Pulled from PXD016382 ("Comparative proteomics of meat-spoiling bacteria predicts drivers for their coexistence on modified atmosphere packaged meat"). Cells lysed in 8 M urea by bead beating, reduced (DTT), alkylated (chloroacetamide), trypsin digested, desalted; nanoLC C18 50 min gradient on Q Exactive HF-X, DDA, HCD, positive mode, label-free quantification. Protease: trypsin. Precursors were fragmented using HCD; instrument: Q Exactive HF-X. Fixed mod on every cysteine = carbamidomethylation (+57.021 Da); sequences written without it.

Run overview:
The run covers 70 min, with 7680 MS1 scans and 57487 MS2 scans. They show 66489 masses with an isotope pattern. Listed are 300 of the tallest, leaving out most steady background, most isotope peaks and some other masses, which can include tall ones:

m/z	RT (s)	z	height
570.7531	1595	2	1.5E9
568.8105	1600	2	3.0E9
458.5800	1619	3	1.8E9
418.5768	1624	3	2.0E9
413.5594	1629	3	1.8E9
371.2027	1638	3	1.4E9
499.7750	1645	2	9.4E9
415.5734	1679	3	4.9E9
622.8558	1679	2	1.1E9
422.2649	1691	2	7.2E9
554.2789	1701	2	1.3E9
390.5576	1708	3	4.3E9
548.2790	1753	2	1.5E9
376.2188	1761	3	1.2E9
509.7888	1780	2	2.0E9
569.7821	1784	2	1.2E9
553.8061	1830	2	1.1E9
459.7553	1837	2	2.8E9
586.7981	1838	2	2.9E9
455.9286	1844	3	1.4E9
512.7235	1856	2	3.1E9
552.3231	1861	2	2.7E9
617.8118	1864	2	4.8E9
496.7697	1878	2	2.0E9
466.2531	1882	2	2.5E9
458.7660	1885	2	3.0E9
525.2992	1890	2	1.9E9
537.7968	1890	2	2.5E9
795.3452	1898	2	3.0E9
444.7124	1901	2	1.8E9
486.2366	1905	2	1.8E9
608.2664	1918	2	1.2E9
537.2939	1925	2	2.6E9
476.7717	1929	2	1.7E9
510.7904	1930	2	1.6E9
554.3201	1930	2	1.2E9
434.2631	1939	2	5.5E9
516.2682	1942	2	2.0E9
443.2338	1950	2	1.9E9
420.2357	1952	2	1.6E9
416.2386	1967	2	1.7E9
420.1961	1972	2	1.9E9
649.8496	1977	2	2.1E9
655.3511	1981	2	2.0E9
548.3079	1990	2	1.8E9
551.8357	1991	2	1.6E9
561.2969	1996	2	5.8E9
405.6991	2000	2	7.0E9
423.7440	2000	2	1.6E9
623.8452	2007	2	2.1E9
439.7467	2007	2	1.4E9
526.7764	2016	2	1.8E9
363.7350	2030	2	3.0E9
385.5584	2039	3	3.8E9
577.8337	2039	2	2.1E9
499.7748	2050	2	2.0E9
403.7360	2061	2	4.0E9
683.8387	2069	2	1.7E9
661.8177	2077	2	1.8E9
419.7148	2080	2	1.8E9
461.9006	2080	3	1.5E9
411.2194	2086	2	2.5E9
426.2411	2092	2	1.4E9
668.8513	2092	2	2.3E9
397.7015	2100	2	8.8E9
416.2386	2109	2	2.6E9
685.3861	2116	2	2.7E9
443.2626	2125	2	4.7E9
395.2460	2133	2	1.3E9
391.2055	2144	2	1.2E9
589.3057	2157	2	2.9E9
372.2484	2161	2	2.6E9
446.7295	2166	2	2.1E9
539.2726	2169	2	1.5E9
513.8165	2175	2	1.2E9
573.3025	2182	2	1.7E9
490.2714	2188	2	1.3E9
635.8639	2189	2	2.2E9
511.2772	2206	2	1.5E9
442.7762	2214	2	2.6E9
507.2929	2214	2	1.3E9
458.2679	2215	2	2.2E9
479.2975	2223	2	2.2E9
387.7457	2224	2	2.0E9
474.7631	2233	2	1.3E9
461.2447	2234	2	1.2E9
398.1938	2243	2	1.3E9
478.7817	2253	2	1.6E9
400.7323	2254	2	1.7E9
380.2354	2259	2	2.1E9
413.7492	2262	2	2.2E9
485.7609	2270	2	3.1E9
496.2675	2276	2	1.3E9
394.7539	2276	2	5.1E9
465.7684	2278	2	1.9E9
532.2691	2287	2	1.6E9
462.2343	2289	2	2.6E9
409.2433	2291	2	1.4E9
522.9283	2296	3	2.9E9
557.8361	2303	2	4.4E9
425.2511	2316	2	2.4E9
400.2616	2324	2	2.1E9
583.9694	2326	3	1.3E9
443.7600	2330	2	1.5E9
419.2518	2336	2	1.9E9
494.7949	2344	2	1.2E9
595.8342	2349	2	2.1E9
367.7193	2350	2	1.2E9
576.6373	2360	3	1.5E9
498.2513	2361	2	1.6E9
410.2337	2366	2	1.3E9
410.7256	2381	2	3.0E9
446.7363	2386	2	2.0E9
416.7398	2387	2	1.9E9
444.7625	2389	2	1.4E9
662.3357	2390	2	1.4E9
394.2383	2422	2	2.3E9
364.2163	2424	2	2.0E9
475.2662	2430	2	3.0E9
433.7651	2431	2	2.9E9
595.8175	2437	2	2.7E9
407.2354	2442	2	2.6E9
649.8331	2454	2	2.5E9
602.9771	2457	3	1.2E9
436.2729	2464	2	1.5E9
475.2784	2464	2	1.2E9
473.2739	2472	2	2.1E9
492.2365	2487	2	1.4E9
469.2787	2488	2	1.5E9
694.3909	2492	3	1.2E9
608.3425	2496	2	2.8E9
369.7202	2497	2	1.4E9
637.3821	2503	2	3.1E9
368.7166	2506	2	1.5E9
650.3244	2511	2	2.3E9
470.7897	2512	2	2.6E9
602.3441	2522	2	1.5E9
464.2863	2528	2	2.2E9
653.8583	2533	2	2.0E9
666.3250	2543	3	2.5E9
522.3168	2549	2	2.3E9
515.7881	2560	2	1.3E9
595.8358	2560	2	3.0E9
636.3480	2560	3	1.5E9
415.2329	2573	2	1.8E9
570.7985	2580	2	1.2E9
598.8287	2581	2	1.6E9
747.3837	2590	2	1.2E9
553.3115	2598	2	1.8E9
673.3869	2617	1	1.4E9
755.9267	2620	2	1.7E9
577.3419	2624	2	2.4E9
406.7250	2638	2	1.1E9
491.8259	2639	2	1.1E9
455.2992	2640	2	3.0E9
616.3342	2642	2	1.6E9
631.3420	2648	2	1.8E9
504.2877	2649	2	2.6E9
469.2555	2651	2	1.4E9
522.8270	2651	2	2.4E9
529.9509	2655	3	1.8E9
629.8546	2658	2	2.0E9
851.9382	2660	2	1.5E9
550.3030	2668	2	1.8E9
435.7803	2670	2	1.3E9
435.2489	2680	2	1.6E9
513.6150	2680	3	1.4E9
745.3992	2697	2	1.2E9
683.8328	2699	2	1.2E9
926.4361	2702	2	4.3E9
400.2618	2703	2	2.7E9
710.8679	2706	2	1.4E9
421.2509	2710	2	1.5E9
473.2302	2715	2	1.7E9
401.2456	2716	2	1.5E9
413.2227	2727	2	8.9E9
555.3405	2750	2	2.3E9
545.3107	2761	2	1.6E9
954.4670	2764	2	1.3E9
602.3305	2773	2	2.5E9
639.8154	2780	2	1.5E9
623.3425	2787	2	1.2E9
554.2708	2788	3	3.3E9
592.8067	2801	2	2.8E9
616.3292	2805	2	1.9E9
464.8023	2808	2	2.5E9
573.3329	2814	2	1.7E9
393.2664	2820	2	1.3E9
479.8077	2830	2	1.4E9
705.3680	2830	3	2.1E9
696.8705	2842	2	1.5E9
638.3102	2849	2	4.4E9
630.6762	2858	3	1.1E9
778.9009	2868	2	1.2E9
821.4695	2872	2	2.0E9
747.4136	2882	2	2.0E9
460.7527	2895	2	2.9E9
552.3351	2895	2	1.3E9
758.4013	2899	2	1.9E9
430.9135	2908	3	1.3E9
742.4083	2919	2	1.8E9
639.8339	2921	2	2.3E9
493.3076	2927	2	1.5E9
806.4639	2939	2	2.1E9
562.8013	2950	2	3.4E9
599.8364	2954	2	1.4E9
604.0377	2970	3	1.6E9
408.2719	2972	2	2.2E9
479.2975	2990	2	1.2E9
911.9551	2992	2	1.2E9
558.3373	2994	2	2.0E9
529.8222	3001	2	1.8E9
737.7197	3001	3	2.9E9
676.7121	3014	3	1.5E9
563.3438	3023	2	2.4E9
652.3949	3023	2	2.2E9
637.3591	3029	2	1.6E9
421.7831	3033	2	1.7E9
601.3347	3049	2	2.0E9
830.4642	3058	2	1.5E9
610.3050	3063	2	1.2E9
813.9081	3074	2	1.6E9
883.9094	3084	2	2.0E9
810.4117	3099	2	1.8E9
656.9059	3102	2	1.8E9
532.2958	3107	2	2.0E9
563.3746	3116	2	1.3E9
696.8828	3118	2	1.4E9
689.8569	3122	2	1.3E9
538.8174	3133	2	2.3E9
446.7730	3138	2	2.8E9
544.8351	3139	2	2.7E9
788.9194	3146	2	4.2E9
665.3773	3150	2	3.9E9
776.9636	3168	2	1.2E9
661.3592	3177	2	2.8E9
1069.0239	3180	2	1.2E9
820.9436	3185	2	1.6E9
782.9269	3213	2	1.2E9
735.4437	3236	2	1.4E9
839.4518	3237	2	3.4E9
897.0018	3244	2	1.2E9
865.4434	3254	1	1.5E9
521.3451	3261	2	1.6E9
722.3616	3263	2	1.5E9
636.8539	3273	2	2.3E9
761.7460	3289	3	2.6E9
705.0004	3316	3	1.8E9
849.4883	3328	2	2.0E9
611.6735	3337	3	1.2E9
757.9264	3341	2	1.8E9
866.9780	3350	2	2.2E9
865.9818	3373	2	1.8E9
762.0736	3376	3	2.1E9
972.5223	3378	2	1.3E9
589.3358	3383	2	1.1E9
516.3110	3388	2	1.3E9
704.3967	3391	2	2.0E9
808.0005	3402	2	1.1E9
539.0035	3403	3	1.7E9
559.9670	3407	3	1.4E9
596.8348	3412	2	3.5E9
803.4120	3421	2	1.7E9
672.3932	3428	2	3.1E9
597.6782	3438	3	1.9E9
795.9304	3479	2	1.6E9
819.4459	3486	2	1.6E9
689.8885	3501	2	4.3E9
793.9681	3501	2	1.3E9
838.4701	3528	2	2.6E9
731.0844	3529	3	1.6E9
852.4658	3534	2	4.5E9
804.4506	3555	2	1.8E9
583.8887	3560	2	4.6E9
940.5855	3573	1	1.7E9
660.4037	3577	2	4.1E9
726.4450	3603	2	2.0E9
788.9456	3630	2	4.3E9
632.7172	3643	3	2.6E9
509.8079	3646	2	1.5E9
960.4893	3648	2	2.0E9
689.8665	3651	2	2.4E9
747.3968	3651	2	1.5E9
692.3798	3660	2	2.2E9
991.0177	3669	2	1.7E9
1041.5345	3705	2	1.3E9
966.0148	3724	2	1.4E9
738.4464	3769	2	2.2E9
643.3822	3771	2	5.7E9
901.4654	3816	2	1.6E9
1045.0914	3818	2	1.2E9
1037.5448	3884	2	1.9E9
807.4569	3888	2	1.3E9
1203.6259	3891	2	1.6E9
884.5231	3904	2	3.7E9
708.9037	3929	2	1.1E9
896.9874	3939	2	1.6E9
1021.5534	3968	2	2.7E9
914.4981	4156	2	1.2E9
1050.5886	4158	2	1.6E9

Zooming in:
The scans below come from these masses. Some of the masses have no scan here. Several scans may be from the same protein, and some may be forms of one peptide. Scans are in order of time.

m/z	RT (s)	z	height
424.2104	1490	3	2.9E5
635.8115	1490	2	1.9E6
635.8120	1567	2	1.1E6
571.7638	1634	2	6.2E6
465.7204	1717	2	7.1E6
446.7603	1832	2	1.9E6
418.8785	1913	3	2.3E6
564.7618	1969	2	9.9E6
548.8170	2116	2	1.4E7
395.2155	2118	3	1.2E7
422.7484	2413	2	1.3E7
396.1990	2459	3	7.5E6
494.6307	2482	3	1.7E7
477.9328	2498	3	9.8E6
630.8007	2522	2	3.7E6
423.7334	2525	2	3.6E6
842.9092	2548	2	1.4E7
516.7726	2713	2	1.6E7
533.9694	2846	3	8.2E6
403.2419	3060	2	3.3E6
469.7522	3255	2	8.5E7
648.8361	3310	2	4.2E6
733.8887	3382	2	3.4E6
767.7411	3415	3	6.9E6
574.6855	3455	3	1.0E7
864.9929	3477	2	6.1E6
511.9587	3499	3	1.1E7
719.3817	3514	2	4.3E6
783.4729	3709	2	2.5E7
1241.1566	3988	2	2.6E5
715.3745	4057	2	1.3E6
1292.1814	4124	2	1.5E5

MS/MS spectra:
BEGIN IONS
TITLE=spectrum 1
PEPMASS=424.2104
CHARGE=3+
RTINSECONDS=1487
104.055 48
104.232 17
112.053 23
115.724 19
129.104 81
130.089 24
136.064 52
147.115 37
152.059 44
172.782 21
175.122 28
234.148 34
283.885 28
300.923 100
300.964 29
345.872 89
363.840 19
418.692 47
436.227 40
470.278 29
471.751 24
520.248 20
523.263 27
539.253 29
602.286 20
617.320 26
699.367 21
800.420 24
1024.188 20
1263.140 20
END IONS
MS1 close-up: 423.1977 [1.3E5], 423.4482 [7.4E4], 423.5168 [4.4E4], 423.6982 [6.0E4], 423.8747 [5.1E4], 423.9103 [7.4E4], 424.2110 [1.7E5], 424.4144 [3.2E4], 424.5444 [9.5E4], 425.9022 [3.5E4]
Annotated peaks: 104.055 = immonium M | 129.104 = y1-H2O | 130.089 = y1-NH3 | 147.115 = y1 | 234.148 = y2 | 436.227 = y4 | 470.278 = b4 | 523.263 = y5 | 617.320 = b5
Potential peptides:
#1 KVNQM(+15.99)MSAMSK (confidence 85%)
#2 KVNQMM(+15.99)SAMSK (confidence 10%)
The peaks do not settle the modification site.
From: UPF0154 protein CNY62_12735 (CNY62_12735, A0A1D2KTL0)

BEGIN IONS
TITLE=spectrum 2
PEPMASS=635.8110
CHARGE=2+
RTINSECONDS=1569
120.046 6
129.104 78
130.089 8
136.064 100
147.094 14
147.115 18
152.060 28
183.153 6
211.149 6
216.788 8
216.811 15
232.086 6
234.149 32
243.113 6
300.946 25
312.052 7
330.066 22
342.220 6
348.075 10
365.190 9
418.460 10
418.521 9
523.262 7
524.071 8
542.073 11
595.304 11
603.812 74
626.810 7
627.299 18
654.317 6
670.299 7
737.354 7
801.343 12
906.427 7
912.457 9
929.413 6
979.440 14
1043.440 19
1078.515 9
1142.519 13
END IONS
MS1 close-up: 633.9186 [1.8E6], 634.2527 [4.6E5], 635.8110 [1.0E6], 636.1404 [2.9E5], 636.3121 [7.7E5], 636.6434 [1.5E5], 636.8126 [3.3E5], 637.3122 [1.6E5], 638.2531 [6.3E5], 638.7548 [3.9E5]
The same neutral mass as scan 1, at another charge. A modification may sit on another residue here, which would move the fragments between the two sites. Shared peaks include scan 1's y1, y2 and y5.
Annotated peaks: 129.104 = y1-H2O | 130.089 = y1-NH3 | 147.115 = y1 | 211.149 = b2-NH3 | 234.149 = y2 | 342.220 = b3 | 365.190 = y3 | 523.262 = y5 | 603.812 = precursor-CH4SO 2+ | 626.810 = precursor-H2O 2+ | 627.299 = precursor-NH3 2+ | 670.299 = y6 | 801.343 = y7 | 906.427 = b8 | 1043.440 = y9 | 1078.515 = y10-CH4SO | 1142.519 = y10
Potential peptides:
#1 KVNQMM(+15.99)SAMSK (confidence 95%)
#2 KVNQM(+15.99)MSAMSK (confidence 5%)
The peaks do not settle the modification site.
From: UPF0154 protein CNY62_12735 (CNY62_12735, A0A1D2KTL0)

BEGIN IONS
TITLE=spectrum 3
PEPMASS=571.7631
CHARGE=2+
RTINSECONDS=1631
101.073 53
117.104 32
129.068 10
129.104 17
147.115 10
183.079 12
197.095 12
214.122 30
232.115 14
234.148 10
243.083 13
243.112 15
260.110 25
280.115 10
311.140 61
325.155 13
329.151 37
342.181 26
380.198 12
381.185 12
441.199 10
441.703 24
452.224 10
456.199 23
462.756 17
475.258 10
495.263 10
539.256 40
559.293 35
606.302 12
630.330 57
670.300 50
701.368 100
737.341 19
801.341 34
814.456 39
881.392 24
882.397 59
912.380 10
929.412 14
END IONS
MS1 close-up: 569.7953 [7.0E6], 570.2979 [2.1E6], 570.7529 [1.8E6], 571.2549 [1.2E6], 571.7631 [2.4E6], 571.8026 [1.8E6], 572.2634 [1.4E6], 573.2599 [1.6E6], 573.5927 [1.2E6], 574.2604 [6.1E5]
Against scan 2, this peptide measures about 128.10 Da lighter. Shared peaks include that scan's y1, y2, y6 and y7. Shifted by that mass: that scan's b3 to 214.122 (b2 here).
Annotated peaks: 101.073 = immonium Q | 129.104 = y1-H2O | 147.115 = y1 | 197.095 = b2-NH3 | 214.122 = b2 | 234.148 = y2 | 325.155 = b3-NH3 | 342.181 = b3 | 381.185 = y3 | 452.224 = y4 | 456.199 = b4-NH3 | 475.258 = y5-CH4SO | 539.256 = y5 | 606.302 = y6-CH4SO | 670.300 = y6 | 737.341 = y7-CH4SO | 801.341 = y7 | 912.380 = y8-NH3
Potential peptides:
#1 VNQMMSAM(+15.99)SK (confidence 99%)
From: UPF0154 protein CNY62_12735 (CNY62_12735, A0A1D2KTL0)

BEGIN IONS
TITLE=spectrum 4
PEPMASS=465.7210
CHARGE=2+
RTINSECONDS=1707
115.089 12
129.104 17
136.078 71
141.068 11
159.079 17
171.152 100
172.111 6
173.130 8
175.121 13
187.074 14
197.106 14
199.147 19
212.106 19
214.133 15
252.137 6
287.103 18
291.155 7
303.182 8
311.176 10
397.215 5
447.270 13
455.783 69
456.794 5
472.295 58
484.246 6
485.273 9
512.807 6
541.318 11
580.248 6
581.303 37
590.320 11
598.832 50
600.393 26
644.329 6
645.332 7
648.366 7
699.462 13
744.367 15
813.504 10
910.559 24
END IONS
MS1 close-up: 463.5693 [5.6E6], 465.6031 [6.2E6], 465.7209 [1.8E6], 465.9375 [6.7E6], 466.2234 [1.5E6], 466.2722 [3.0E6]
Annotated peaks: 129.104 = y1-H2O | 136.078 = immonium Y | 159.079 = a2 | 187.074 = b2 | 291.155 = y5 2+ | 397.215 = y3 | 484.246 = y4 | 581.303 = y5 | 744.367 = y6
Potential peptides:
#1 GEYPSYSK (confidence 99%)
From: 6-phospho-beta-glucosidase (CNY62_04775, A0A1D2KK68)

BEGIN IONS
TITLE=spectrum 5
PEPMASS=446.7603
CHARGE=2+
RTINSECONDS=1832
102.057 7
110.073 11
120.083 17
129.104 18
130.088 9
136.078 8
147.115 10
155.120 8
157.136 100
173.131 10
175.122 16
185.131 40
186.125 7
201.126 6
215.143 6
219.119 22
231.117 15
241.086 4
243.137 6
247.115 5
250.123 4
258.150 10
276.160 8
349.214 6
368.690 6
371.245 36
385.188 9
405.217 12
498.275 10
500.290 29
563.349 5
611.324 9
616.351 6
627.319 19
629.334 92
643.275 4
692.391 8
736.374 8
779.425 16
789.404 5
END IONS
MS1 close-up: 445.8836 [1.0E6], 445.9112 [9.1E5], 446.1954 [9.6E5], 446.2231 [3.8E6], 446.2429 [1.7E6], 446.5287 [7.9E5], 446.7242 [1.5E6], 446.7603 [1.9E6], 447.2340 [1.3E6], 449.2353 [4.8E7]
Annotated peaks: 102.057 = immonium E | 129.104 = y1-H2O | 130.088 = y1-NH3 | 147.115 = y1 | 173.131 = a2 | 201.126 = b2 | 349.214 = y3 | 563.349 = y5 | 692.391 = y6 | 779.425 = y7
Potential peptides:
#1 LSETITTK (confidence 90%)
From: Putative LPXTG-motif cell wall anchor domain-containing protein (BTBSAS_50089, A0A2X0SCA9)

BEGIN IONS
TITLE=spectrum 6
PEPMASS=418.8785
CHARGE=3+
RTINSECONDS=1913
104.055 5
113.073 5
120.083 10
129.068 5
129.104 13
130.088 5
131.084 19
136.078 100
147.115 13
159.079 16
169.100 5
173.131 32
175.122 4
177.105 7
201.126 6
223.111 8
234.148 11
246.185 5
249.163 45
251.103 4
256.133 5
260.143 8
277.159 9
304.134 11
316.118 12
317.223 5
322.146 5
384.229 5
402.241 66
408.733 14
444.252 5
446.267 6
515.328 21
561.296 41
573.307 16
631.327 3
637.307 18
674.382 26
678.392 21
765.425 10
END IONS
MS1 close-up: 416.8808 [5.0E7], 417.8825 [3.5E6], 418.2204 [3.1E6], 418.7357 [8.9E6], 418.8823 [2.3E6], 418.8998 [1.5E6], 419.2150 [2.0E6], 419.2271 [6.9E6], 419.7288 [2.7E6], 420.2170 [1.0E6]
Annotated peaks: 104.055 = immonium M | 130.088 = y1-NH3 | 147.115 = y1 | 234.148 = y2
Potential peptides:
#1 KVNQMMSAMSK (confidence 60%)
From: UPF0154 protein CNY62_12735 (CNY62_12735, A0A1D2KTL0), if the peptide is right

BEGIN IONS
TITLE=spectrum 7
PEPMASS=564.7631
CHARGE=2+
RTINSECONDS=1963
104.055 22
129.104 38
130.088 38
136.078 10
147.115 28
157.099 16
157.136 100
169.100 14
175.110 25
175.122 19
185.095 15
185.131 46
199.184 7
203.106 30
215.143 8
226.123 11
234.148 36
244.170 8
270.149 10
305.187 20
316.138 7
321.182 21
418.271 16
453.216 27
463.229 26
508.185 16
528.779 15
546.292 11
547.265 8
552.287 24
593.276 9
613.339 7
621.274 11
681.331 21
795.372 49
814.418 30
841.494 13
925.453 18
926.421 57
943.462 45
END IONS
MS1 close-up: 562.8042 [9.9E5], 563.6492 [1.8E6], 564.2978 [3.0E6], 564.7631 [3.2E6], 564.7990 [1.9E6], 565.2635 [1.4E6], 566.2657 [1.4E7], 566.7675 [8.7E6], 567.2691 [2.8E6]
Annotated peaks: 104.055 = immonium M | 136.078 = immonium Y | 175.110 = a2 | 175.122 = y1 | 185.095 = b2-H2O | 203.106 = b2 | 316.138 = b3-H2O | 453.216 = y3 | 552.287 = y4 | 681.331 = y5 | 795.372 = y6 | 926.421 = y7
Potential peptides:
#1 TTMNEVYDR (confidence 99%)
From: 6-phospho-beta-glucosidase (CNY62_04775, A0A1D2KK68)

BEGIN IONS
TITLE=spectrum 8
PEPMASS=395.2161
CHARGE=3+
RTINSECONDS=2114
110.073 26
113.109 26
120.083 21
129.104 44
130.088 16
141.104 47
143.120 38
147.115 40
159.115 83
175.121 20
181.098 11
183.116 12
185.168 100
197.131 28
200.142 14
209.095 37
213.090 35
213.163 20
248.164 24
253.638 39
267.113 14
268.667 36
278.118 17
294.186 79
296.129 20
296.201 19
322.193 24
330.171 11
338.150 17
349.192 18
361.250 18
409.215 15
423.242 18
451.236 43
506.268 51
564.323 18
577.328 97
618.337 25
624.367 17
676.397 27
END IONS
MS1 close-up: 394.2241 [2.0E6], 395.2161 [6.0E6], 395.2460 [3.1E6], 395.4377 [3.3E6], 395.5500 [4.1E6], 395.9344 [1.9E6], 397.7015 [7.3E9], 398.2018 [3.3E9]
Annotated peaks: 110.073 = immonium H | 120.083 = immonium F | 129.104 = y1-H2O | 130.088 = y1-NH3 | 147.115 = y1 | 253.638 = y4 2+ | 294.186 = y2 | 322.193 = b3 | 338.150 = int(AHE) | 409.215 = y3 | 423.242 = a4 | 451.236 = b4 | 506.268 = y4 | 564.323 = b5
Potential peptides:
#1 LAHEINPDFK (confidence 99%)
From: 6-phospho-beta-glucosidase (CNY62_04775, A0A1D2KK68)

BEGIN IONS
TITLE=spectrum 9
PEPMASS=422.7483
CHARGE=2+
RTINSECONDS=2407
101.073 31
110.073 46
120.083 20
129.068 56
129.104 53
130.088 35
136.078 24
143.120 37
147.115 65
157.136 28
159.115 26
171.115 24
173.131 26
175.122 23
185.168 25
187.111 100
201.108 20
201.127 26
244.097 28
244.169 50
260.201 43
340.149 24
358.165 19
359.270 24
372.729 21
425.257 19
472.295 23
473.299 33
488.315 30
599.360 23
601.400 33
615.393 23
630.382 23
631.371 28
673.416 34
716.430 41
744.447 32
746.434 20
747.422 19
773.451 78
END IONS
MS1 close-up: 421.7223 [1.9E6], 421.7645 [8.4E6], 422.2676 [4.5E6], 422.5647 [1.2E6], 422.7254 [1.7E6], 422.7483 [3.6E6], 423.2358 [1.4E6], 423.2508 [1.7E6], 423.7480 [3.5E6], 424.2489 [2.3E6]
Annotated peaks: 101.073 = a2 | 129.068 = b2 | 129.104 = y1-H2O | 130.088 = y1-NH3 | 147.115 = y1 | 244.097 = b3 | 260.201 = y2 | 358.165 = int(DLE) | 359.270 = y3 | 488.315 = y4 | 601.400 = y5 | 716.430 = y6 | 773.451 = y7
Potential peptides:
#1 AGDLEVLK (confidence 99%)
From: 6-phospho-beta-glucosidase (CNY62_04775, A0A1D2KK68)

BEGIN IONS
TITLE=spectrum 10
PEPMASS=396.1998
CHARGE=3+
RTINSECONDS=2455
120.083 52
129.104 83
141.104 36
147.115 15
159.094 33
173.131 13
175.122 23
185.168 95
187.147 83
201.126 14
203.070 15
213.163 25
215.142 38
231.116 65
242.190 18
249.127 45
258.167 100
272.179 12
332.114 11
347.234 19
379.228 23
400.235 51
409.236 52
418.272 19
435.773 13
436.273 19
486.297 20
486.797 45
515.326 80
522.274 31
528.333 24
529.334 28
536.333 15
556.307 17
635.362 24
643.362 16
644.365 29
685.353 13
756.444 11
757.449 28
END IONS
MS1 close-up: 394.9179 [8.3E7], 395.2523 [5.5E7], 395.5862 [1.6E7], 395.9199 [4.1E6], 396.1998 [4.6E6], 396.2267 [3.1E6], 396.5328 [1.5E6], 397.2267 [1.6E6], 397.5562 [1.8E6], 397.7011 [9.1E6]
Annotated peaks: 120.083 = immonium F | 159.094 = immonium W | 175.122 = y1 | 272.179 = a2 | 409.236 = y3 | 556.307 = y4 | 685.353 = y5
Potential peptides:
#1 IWSDEFPHR (confidence 90%)
From: MarR family transcriptional regulator (BTBSAS_100013, A0A1D2L726)

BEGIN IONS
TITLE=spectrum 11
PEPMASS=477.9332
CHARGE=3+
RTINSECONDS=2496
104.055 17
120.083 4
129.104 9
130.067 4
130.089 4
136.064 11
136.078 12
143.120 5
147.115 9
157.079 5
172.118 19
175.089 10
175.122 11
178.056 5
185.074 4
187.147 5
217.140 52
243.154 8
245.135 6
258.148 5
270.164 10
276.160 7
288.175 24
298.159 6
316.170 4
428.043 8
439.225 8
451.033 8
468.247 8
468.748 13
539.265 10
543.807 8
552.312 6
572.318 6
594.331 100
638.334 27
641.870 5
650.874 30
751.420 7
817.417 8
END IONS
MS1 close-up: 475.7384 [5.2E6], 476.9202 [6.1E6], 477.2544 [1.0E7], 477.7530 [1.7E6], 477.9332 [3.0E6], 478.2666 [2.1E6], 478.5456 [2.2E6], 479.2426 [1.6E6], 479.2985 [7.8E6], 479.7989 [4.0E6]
Annotated peaks: 104.055 = immonium M | 175.122 = y1 | 217.140 = a2 | 245.135 = b2 | 543.807 = y9 2+ | 594.331 = y10 2+ | 641.870 = y11-H2O 2+ | 650.874 = y11 2+ | 817.417 = y7
Potential peptides:
#1 MITIRPESISER (confidence 90%)
From: Flavin reductase family protein (CNY62_05595, A0A1D2LNI1)

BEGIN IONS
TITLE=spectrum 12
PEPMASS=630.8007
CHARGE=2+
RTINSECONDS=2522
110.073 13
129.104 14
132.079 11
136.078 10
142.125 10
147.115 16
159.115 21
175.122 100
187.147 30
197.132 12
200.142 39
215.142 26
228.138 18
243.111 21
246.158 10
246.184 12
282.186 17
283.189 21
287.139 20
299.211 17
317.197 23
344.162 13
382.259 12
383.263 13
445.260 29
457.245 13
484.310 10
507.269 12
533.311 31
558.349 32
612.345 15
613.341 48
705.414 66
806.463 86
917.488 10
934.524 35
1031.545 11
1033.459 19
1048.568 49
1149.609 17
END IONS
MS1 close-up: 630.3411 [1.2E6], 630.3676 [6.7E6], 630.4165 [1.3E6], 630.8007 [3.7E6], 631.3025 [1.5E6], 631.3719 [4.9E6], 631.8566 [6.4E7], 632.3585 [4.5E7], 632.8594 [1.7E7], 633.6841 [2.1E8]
Annotated peaks: 136.078 = immonium Y | 147.115 = y1 | 200.142 = a2 | 228.138 = b2 | 1033.459 = y9
Potential peptides:
#1 NLDFSYTSGEK (confidence 60%)
From: ABC transporter ATP-binding protein (CNY62_06685, A0A291BY22), if the peptide is right

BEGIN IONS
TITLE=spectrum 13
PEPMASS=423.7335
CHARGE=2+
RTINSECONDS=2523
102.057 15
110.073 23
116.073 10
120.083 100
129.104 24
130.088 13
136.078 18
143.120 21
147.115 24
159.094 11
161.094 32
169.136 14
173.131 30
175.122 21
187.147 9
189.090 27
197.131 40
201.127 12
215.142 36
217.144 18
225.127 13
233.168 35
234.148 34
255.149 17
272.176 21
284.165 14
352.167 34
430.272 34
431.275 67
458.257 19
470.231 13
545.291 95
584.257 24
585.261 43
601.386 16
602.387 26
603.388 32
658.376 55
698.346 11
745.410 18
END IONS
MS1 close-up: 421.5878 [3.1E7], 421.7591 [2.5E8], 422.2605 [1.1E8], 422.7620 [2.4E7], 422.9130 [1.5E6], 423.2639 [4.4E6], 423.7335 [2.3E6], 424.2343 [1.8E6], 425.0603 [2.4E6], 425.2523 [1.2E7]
Annotated peaks: 159.094 = immonium W | 161.094 = a2 | 175.122 = y1 | 189.090 = b2 | 255.149 = y2-NH3 | 272.176 = y2 | 284.165 = b3-H2O | 458.257 = y3 | 545.291 = y4 | 658.376 = y5 | 745.410 = y6
Potential peptides:
#1 TSISWPR (confidence 99%)
From: 6-phospho-beta-glucosidase (CNY62_04775, A0A1D2KK68)

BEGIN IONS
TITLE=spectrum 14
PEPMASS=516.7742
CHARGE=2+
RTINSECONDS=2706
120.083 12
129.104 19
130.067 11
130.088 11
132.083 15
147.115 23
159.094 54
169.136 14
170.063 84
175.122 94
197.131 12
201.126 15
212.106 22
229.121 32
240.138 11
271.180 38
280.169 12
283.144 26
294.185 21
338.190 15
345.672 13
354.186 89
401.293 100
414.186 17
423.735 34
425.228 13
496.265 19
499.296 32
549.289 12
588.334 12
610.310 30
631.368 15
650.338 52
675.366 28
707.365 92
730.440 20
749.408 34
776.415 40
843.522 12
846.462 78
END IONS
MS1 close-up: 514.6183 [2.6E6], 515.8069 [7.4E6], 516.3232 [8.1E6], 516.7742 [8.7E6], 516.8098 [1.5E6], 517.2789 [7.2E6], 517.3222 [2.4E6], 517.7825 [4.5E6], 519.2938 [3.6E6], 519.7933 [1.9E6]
Annotated peaks: 159.094 = immonium W | 175.122 = y1 | 423.735 = y7 2+ | 549.289 = y4 | 650.338 = y5 | 749.408 = y6 | 846.462 = y7
Potential peptides:
#1 WPVTCLTR (confidence 99%)
From: Energy-coupling factor transporter ATP-binding protein EcfA2 (ecfAB, A0A1D2KUS5)

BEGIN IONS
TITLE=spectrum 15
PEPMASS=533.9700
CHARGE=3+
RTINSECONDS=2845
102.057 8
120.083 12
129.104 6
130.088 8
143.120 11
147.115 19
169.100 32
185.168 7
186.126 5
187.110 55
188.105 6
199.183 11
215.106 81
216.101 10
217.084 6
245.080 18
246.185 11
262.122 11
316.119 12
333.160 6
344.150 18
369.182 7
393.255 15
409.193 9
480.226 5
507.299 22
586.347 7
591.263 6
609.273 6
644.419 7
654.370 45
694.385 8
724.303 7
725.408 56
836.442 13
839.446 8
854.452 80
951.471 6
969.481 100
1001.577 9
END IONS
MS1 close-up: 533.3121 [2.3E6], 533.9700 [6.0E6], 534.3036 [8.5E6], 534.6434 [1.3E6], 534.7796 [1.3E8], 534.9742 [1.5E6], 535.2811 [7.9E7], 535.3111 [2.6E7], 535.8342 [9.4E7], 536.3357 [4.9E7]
Annotated peaks: none
Potential peptides: unassigned

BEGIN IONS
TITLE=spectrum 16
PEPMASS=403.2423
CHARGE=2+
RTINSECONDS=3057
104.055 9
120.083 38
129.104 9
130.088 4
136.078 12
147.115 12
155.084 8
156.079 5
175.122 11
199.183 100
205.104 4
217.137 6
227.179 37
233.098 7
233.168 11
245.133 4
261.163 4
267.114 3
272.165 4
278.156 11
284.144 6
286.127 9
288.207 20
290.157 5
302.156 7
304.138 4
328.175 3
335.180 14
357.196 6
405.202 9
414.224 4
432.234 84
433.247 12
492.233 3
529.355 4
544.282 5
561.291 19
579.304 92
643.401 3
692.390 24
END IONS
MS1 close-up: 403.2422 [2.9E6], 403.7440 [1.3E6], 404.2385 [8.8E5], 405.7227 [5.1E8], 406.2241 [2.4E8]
Annotated peaks: 104.055 = immonium M | 120.083 = immonium F | 129.104 = y1-H2O | 130.088 = y1-NH3 | 147.115 = y1 | 155.084 = int(PG) | 199.183 = a2 | 217.137 = int(FP-CO) | 227.179 = b2 | 233.168 = int(LF-CO) | 245.133 = int(FP) | 261.163 = int(LF) | 278.156 = y2 | 286.127 = int(PGM) | 290.157 = y5 2+ | 302.156 = int(FPG) | 335.180 = y3 | 414.224 = y4-H2O | 432.234 = y4 | 579.304 = y5 | 692.390 = y6
Potential peptides:
#1 LLFPGMK (confidence 99%)
From: ABC transporter ATP-binding protein (CNY62_06685, A0A291BY22)

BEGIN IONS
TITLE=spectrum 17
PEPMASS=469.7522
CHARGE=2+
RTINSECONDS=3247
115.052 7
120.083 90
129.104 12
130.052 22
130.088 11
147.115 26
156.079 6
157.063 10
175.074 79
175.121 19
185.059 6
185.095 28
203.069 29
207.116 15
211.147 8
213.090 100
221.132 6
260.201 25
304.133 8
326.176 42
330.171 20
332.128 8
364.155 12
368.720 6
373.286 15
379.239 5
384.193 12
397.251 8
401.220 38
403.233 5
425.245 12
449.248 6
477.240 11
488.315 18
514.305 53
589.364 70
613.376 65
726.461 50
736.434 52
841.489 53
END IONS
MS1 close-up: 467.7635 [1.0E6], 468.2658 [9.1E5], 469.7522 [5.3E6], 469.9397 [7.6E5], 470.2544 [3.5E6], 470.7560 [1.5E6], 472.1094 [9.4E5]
Annotated peaks: 120.083 = immonium F | 129.104 = y1-H2O | 130.088 = y1-NH3 | 147.115 = y1 | 175.074 = a2 | 185.059 = b2-H2O | 203.069 = b2 | 260.201 = y2 | 330.171 = int(TDL) | 332.128 = b3-H2O | 364.155 = int(FTD) | 368.720 = y6 2+ | 373.286 = y3 | 403.233 = y7-H2O 2+ | 477.240 = int(FTDL) | 488.315 = y4 | 589.364 = y5 | 736.434 = y6
Potential peptides:
#1 DSFTDLLK (confidence 99%)
From: Asp23/Gls24 family envelope stress response protein (CNY62_11820, A0A1D2JXP4)

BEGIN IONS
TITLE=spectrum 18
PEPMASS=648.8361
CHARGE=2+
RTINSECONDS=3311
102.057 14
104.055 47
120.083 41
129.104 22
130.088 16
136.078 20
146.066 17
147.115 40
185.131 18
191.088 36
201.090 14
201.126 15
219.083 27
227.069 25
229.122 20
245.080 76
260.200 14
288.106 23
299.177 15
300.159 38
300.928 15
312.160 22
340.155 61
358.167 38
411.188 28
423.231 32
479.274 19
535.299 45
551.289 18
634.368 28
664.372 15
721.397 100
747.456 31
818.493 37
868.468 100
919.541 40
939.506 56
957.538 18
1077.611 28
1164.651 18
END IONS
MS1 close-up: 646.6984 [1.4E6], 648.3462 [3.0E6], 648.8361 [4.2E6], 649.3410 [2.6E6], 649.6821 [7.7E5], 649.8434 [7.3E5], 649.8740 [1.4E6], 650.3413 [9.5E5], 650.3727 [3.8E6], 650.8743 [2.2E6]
Annotated peaks: 102.057 = a1 | 120.083 = immonium F | 129.104 = y1-H2O | 130.088 = y1-NH3 | 147.115 = y1 | 185.131 = int(LA) | 201.126 = int(DL-CO) | 227.069 = b2-H2O | 229.122 = int(DL) | 245.080 = b2 | 299.177 = int(GLQ) | 300.159 = int(DLA) | 340.155 = b3-H2O | 358.167 = b3 | 411.188 = b4-H2O | 423.231 = y3 | 551.289 = y4 | 664.372 = y5 | 721.397 = y6 | 868.468 = y7 | 939.506 = y8
Potential peptides:
#1 EDLAFGLQFEK (confidence 99%)
From: ABC transporter ATP-binding protein (CNY62_06685, A0A291BY22)
Further peaks fit a co-eluting peptide: MSSATALVGSMLK (2+), giving 219.083 = b2 | 260.200 = y2 | 535.299 = y5 | 634.368 = y6 | 747.456 = y7 | 818.493 = y8 | 919.541 = y9 | 1077.611 = y11 | 1164.651 = y12

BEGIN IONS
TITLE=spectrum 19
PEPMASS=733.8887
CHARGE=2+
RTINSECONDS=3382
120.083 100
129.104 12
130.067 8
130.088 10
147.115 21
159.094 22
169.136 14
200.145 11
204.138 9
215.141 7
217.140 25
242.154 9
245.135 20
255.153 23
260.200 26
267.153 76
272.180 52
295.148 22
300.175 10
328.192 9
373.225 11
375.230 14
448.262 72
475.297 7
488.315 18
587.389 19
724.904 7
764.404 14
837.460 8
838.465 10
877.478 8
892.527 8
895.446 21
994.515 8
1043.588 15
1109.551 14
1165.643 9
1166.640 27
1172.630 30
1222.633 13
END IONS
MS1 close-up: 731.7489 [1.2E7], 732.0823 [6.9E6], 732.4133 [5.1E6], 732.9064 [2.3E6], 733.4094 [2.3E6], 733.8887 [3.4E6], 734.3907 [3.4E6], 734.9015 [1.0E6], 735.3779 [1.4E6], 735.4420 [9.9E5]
Annotated peaks: 120.083 = immonium F | 129.104 = y1-H2O | 130.088 = y1-NH3 | 147.115 = y1 | 260.200 = y2 | 267.153 = a2 | 295.148 = b2 | 328.192 = int(VLD) | 375.230 = y3 | 488.315 = y4 | 587.389 = y5 | 1043.588 = y9 | 1172.630 = y10
Potential peptides:
#1 FFEDNNIVLDIK (confidence 99%)
From: 6-phospho-beta-glucosidase (CNY62_04775, A0A1D2KK68)

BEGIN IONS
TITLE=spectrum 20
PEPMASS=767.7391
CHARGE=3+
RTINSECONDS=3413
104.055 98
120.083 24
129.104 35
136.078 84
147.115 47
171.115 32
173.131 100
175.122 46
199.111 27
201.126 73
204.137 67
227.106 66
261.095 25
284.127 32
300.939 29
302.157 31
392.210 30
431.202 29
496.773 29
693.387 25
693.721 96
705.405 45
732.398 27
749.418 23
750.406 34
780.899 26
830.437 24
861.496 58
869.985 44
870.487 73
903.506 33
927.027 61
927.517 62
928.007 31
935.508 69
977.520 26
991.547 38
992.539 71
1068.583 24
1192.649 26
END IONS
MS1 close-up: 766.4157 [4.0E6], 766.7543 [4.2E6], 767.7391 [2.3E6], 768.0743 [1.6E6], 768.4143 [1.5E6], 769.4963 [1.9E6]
Annotated peaks: 104.055 = immonium M | 120.083 = immonium F | 129.104 = y1-H2O | 147.115 = y1 | 171.115 = b2 | 302.157 = b3 | 431.202 = b4 | 732.398 = y6 | 780.899 = y13 2+ | 830.437 = y14 2+ | 903.506 = y16-CH4SO 2+ | 935.508 = y16 2+ | 1068.583 = b10
Potential peptides:
#1 LGMEPLVTINHFDTPVELM(+15.99)K at M+1 (confidence 85%)
From: 6-phospho-beta-glucosidase (CNY62_04775, A0A1D2KK68)

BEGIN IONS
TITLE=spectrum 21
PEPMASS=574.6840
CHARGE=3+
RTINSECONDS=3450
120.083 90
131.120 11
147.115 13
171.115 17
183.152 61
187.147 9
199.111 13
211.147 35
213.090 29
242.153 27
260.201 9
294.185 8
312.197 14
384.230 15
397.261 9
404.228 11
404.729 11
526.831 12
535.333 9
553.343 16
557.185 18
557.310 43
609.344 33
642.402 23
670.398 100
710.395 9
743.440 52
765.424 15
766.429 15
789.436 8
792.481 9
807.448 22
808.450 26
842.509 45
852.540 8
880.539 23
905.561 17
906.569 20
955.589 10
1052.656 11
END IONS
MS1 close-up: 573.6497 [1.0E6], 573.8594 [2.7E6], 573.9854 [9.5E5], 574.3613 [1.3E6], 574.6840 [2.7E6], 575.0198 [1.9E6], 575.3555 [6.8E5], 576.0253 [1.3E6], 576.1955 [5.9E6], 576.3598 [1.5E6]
Annotated peaks: 147.115 = y1 | 260.201 = y2 | 384.230 = b7 2+ | 526.831 = y10 2+ | 557.310 = b5 | 642.402 = a6 | 670.398 = b6 | 743.440 = y7 | 842.509 = y8 | 852.540 = a8 | 880.539 = b8 | 955.589 = y9 | 1052.656 = y10
Potential peptides:
#1 RAESLLPIVGLPESIK (confidence 90%)
From: Energy-coupling factor transporter ATP-binding protein EcfA2 (ecfAB, A0A1D2KUS5)

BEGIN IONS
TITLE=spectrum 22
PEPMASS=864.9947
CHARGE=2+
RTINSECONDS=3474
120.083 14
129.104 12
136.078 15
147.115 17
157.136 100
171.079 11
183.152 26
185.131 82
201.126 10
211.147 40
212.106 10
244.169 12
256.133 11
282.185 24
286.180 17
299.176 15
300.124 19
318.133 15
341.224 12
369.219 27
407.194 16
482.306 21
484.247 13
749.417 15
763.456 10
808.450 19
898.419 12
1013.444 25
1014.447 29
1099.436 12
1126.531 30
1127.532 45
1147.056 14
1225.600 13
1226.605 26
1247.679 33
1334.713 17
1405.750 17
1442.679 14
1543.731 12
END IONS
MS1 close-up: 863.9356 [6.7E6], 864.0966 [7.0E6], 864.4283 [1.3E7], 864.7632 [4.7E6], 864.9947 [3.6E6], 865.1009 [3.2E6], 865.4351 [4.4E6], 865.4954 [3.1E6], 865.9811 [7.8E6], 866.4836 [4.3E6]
Annotated peaks: 120.083 = immonium F | 129.104 = y1-H2O | 147.115 = y1 | 183.152 = a2 | 211.147 = b2 | 256.133 = int(ASP) | 282.185 = int(PIA) | 286.180 = int(LTA) | 341.224 = int(NLL) | 369.219 = int(PIAS) | 482.306 = b5 | 808.450 = y15 2+ | 1247.679 = y11 | 1334.713 = y12 | 1405.750 = y13
Potential peptides:
#1 IPIASPENLLTASQFK (confidence 90%)
From: ABC transporter ATP-binding protein (CNY62_06685, A0A291BY22)

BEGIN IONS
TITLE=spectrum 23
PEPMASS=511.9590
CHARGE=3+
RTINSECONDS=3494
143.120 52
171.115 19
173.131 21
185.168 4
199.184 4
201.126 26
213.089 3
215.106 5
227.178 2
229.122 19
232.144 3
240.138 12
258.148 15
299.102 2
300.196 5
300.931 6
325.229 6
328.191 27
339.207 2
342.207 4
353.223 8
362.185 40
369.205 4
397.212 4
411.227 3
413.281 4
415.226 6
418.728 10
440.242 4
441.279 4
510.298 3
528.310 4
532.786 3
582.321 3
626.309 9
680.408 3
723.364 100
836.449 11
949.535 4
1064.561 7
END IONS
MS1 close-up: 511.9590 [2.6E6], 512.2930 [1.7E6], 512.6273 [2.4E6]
Annotated peaks: 143.120 = a2 | 171.115 = b2 | 173.131 = int(LS-CO) | 199.184 = int(LL-CO) | 201.126 = int(LS) | 213.089 = int(PD) | 215.106 = int(VD) | 227.178 = int(LL) | 229.122 = int(DL) | 232.144 = y2 | 240.138 = b3-H2O | 258.148 = b3 | 300.196 = int(SLV) | 328.191 = int(LVD) | 342.207 = int(DLL) | 353.223 = b4-H2O | 362.185 = y7 2+ | 369.205 = y3 | 397.212 = int(LPDA) | 413.281 = int(LSLV) | 415.226 = int(SLVD) | 418.728 = y8 2+ | 440.242 = y4 | 441.279 = int(LVDL) | 532.786 = y10 2+ | 582.321 = y11 2+ | 626.309 = y6 | 680.408 = b7-H2O | 723.364 = y7 | 836.449 = y8 | 949.535 = y9 | 1064.561 = y10
Potential peptides:
#1 GLSLVDLLPDAAHGR (confidence 99%)
From: 6-phospho-beta-glucosidase (CNY62_04775, A0A1D2KK68)

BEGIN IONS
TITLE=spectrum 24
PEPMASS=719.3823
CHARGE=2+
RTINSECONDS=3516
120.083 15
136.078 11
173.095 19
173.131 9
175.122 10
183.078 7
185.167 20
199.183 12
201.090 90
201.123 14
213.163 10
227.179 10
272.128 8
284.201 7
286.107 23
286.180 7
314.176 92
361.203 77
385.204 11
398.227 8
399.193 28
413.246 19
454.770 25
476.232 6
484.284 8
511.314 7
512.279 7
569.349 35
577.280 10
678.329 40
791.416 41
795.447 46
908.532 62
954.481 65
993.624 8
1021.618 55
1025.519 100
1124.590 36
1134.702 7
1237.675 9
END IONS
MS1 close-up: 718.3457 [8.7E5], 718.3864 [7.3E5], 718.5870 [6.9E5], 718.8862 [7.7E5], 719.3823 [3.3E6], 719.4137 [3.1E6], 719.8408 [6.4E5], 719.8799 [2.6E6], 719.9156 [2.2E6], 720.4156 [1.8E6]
Annotated peaks: 136.078 = immonium Y | 173.095 = a2 | 175.122 = y1 | 183.078 = b2-H2O | 185.167 = int(LV-CO) | 201.090 = b2 | 213.163 = int(LV) | 284.201 = int(LVA) | 286.180 = a3 | 314.176 = b3 | 361.203 = y2 | 413.246 = b4 | 476.232 = y3 | 484.284 = b5 | 577.280 = y4 | 678.329 = y5 | 791.416 = y6 | 954.481 = y7 | 1025.519 = y8 | 1124.590 = y9 | 1237.675 = y10
Potential peptides:
#1 AELVAYLTTDWR (confidence 99%)
From: Energy-coupling factor transporter ATP-binding protein EcfA2 (ecfAB, A0A1D2KUS5)

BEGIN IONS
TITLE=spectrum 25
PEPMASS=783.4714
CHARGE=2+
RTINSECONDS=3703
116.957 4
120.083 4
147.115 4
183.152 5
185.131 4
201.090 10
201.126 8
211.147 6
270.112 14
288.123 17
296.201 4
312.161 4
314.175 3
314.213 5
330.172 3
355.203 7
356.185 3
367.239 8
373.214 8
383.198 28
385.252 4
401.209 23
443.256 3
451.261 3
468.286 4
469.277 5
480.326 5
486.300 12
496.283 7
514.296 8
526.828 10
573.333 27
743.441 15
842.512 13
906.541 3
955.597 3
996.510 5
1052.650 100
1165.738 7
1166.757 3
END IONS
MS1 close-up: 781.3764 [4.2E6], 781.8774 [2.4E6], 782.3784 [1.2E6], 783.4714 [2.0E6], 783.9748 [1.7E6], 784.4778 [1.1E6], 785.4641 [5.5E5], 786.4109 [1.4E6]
Against scan 21, this peptide measures about 156.10 Da lighter. Recurring here: scan 21's y1, y7, y8, y9, y10 and y10 2+. Moved by the same mass: that scan's b5 to 401.209 (b4 here), b6 to 514.296 (b5 here).
Annotated peaks: 147.115 = y1 | 183.152 = int(LP-CO) | 201.090 = b2 | 201.126 = int(SL) | 211.147 = int(LP) | 270.112 = b3-H2O | 288.123 = b3 | 296.201 = int(SLL-H2O) | 312.161 = int(ESL-H2O) | 314.213 = int(SLL) | 330.172 = int(ESL) | 367.239 = int(PIVG) | 373.214 = a4 | 383.198 = b4-H2O | 401.209 = b4 | 443.256 = int(ESLL) | 480.326 = int(PIVGL) | 486.300 = a5 | 496.283 = b5-H2O | 514.296 = b5 | 526.828 = y10 2+ | 573.333 = y5 | 743.441 = y7 | 842.512 = y8 | 955.597 = y9 | 1052.650 = y10 | 1165.738 = y11
Potential peptides:
#1 AESLLPIVGLPESIK (confidence 99%)
From: Energy-coupling factor transporter ATP-binding protein EcfA2 (ecfAB, A0A1D2KUS5)

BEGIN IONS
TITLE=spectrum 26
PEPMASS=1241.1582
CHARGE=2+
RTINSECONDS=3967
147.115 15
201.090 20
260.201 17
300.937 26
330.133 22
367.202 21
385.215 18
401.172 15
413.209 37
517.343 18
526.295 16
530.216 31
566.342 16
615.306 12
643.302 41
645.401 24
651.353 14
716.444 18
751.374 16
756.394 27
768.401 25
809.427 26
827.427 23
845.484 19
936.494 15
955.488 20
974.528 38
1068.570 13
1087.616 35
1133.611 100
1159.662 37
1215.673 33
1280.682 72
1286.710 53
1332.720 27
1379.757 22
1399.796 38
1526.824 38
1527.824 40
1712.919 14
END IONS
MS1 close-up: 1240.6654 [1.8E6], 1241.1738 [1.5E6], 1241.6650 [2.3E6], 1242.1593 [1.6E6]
Annotated peaks: none
Potential peptides: no reliable match

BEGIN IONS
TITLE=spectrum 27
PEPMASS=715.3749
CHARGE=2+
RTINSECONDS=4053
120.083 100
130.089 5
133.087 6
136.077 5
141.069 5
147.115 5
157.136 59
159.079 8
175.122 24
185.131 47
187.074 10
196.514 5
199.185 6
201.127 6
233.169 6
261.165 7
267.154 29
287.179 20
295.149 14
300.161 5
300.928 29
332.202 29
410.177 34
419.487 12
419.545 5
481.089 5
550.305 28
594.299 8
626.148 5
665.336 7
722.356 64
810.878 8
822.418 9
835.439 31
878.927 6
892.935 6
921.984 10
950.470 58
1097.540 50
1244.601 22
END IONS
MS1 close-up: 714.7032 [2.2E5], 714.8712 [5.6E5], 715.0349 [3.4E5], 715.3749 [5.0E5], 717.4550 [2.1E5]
Annotated peaks: none
Potential peptides: unknown

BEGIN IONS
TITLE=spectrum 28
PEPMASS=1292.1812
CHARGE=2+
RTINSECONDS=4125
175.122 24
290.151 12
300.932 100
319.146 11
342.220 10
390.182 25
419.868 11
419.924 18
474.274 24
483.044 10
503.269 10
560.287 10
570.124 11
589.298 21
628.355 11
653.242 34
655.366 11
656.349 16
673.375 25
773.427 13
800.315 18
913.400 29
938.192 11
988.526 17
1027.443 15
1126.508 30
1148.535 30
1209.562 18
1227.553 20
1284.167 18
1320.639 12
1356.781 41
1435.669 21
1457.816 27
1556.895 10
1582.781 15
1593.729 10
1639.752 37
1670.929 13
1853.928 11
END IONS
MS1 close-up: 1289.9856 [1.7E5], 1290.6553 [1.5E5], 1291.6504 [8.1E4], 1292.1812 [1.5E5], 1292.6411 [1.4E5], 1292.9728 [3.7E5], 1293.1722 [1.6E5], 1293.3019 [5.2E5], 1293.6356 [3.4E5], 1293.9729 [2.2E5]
Annotated peaks: 175.122 = y1 | 474.274 = int(FLNV) | 653.242 = b6 | 800.315 = b7 | 913.400 = b8 | 1027.443 = b9 | 1126.508 = b10 | 1209.562 = b11-H2O | 1227.553 = b11 | 1356.781 = y13 | 1435.669 = b14-NH3 | 1457.816 = y14 | 1556.895 = y15 | 1670.929 = y16
Potential peptides:
#1 (-17.03)-QSDMAHFLNVTPGAMTNIATIIVR (confidence 90%)
From: MarR family transcriptional regulator (BTBSAS_100013, A0A1D2L726)

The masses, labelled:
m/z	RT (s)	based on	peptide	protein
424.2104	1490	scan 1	KVNQM(+15.99)MSAMSK (site uncertain)	UPF0154 protein CNY62_12735 (A0A1D2KTL0)
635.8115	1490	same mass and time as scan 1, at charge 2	KVNQM(+15.99)MSAMSK (site uncertain)	UPF0154 protein CNY62_12735 (A0A1D2KTL0)
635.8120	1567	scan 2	KVNQMM(+15.99)SAMSK (site uncertain)	UPF0154 protein CNY62_12735 (A0A1D2KTL0)
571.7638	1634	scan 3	VNQMMSAM(+15.99)SK	UPF0154 protein CNY62_12735 (A0A1D2KTL0)
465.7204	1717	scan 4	GEYPSYSK	6-phospho-beta-glucosidase (A0A1D2KK68)
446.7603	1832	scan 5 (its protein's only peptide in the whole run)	LSETITTK	Putative LPXTG-motif cell wall anchor domain-containing protein (A0A2X0SCA9) (rests on one peptide)
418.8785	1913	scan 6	KVNQMMSAMSK (uncertain)	UPF0154 protein CNY62_12735 (A0A1D2KTL0), if the peptide is right
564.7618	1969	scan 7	TTMNEVYDR	6-phospho-beta-glucosidase (A0A1D2KK68)
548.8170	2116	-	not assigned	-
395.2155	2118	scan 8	LAHEINPDFK	6-phospho-beta-glucosidase (A0A1D2KK68)
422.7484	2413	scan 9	AGDLEVLK	6-phospho-beta-glucosidase (A0A1D2KK68)
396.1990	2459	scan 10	IWSDEFPHR	MarR family transcriptional regulator (A0A1D2L726)
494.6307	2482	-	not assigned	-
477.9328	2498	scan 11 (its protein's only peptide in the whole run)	MITIRPESISER	Flavin reductase family protein (A0A1D2LNI1) (rests on one peptide)
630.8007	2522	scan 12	NLDFSYTSGEK (uncertain)	ABC transporter ATP-binding protein (A0A291BY22), if the peptide is right
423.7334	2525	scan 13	TSISWPR	6-phospho-beta-glucosidase (A0A1D2KK68)
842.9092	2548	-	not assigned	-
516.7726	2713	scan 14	WPVTCLTR	ecfAB
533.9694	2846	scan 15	not assigned	-
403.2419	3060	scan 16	LLFPGMK	ABC transporter ATP-binding protein (A0A291BY22)
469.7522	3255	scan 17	DSFTDLLK	Asp23/Gls24 family envelope stress response protein (A0A1D2JXP4)
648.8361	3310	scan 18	EDLAFGLQFEK	ABC transporter ATP-binding protein (A0A291BY22)
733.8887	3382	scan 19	FFEDNNIVLDIK	6-phospho-beta-glucosidase (A0A1D2KK68)
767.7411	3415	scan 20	LGMEPLVTINHFDTPVELM(+15.99)K at M+1	6-phospho-beta-glucosidase (A0A1D2KK68)
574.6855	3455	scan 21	RAESLLPIVGLPESIK	ecfAB
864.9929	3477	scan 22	IPIASPENLLTASQFK	ABC transporter ATP-binding protein (A0A291BY22)
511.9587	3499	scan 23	GLSLVDLLPDAAHGR	6-phospho-beta-glucosidase (A0A1D2KK68)
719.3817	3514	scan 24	AELVAYLTTDWR	ecfAB
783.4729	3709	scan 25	AESLLPIVGLPESIK	ecfAB
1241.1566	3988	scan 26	not assigned	-
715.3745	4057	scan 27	not assigned	-
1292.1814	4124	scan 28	(-17.03)-QSDMAHFLNVTPGAMTNIATIIVR	MarR family transcriptional regulator (A0A1D2L726)

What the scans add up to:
- Scans 1, 2 and 3: 2 peptides of UPF0154 protein CNY62_12735 (CNY62_12735, A0A1D2KTL0). These scans cover residues 59-69 of its 86 residues. Scan 6 may belong here too.
- Scans 4, 7, 8, 9, 13, 19, 20 and 23: 8 peptides of 6-phospho-beta-glucosidase (CNY62_04775, A0A1D2KK68). These scans cover residues 30-44, 91-97, 125-144, 224-233, 273-280, 282-301 and 357-365 of its 483 residues.
- Scans 10 and 28: 2 peptides of MarR family transcriptional regulator (BTBSAS_100013, A0A1D2L726). These scans cover residues 22-30 and 50-73 of its 140 residues.
- Scans 14, 21, 24 and 25: 4 peptides of Energy-coupling factor transporter ATP-binding protein EcfA2 (ecfAB, A0A1D2KUS5). These scans cover residues 124-139 and 265-284 of its 290 residues.
- Scans 16, 18 and 22: 3 peptides of ABC transporter ATP-binding protein (CNY62_06685, A0A291BY22). These scans cover residues 17-23, 252-267 and 344-354 of its 467 residues. Scan 12 may belong here too.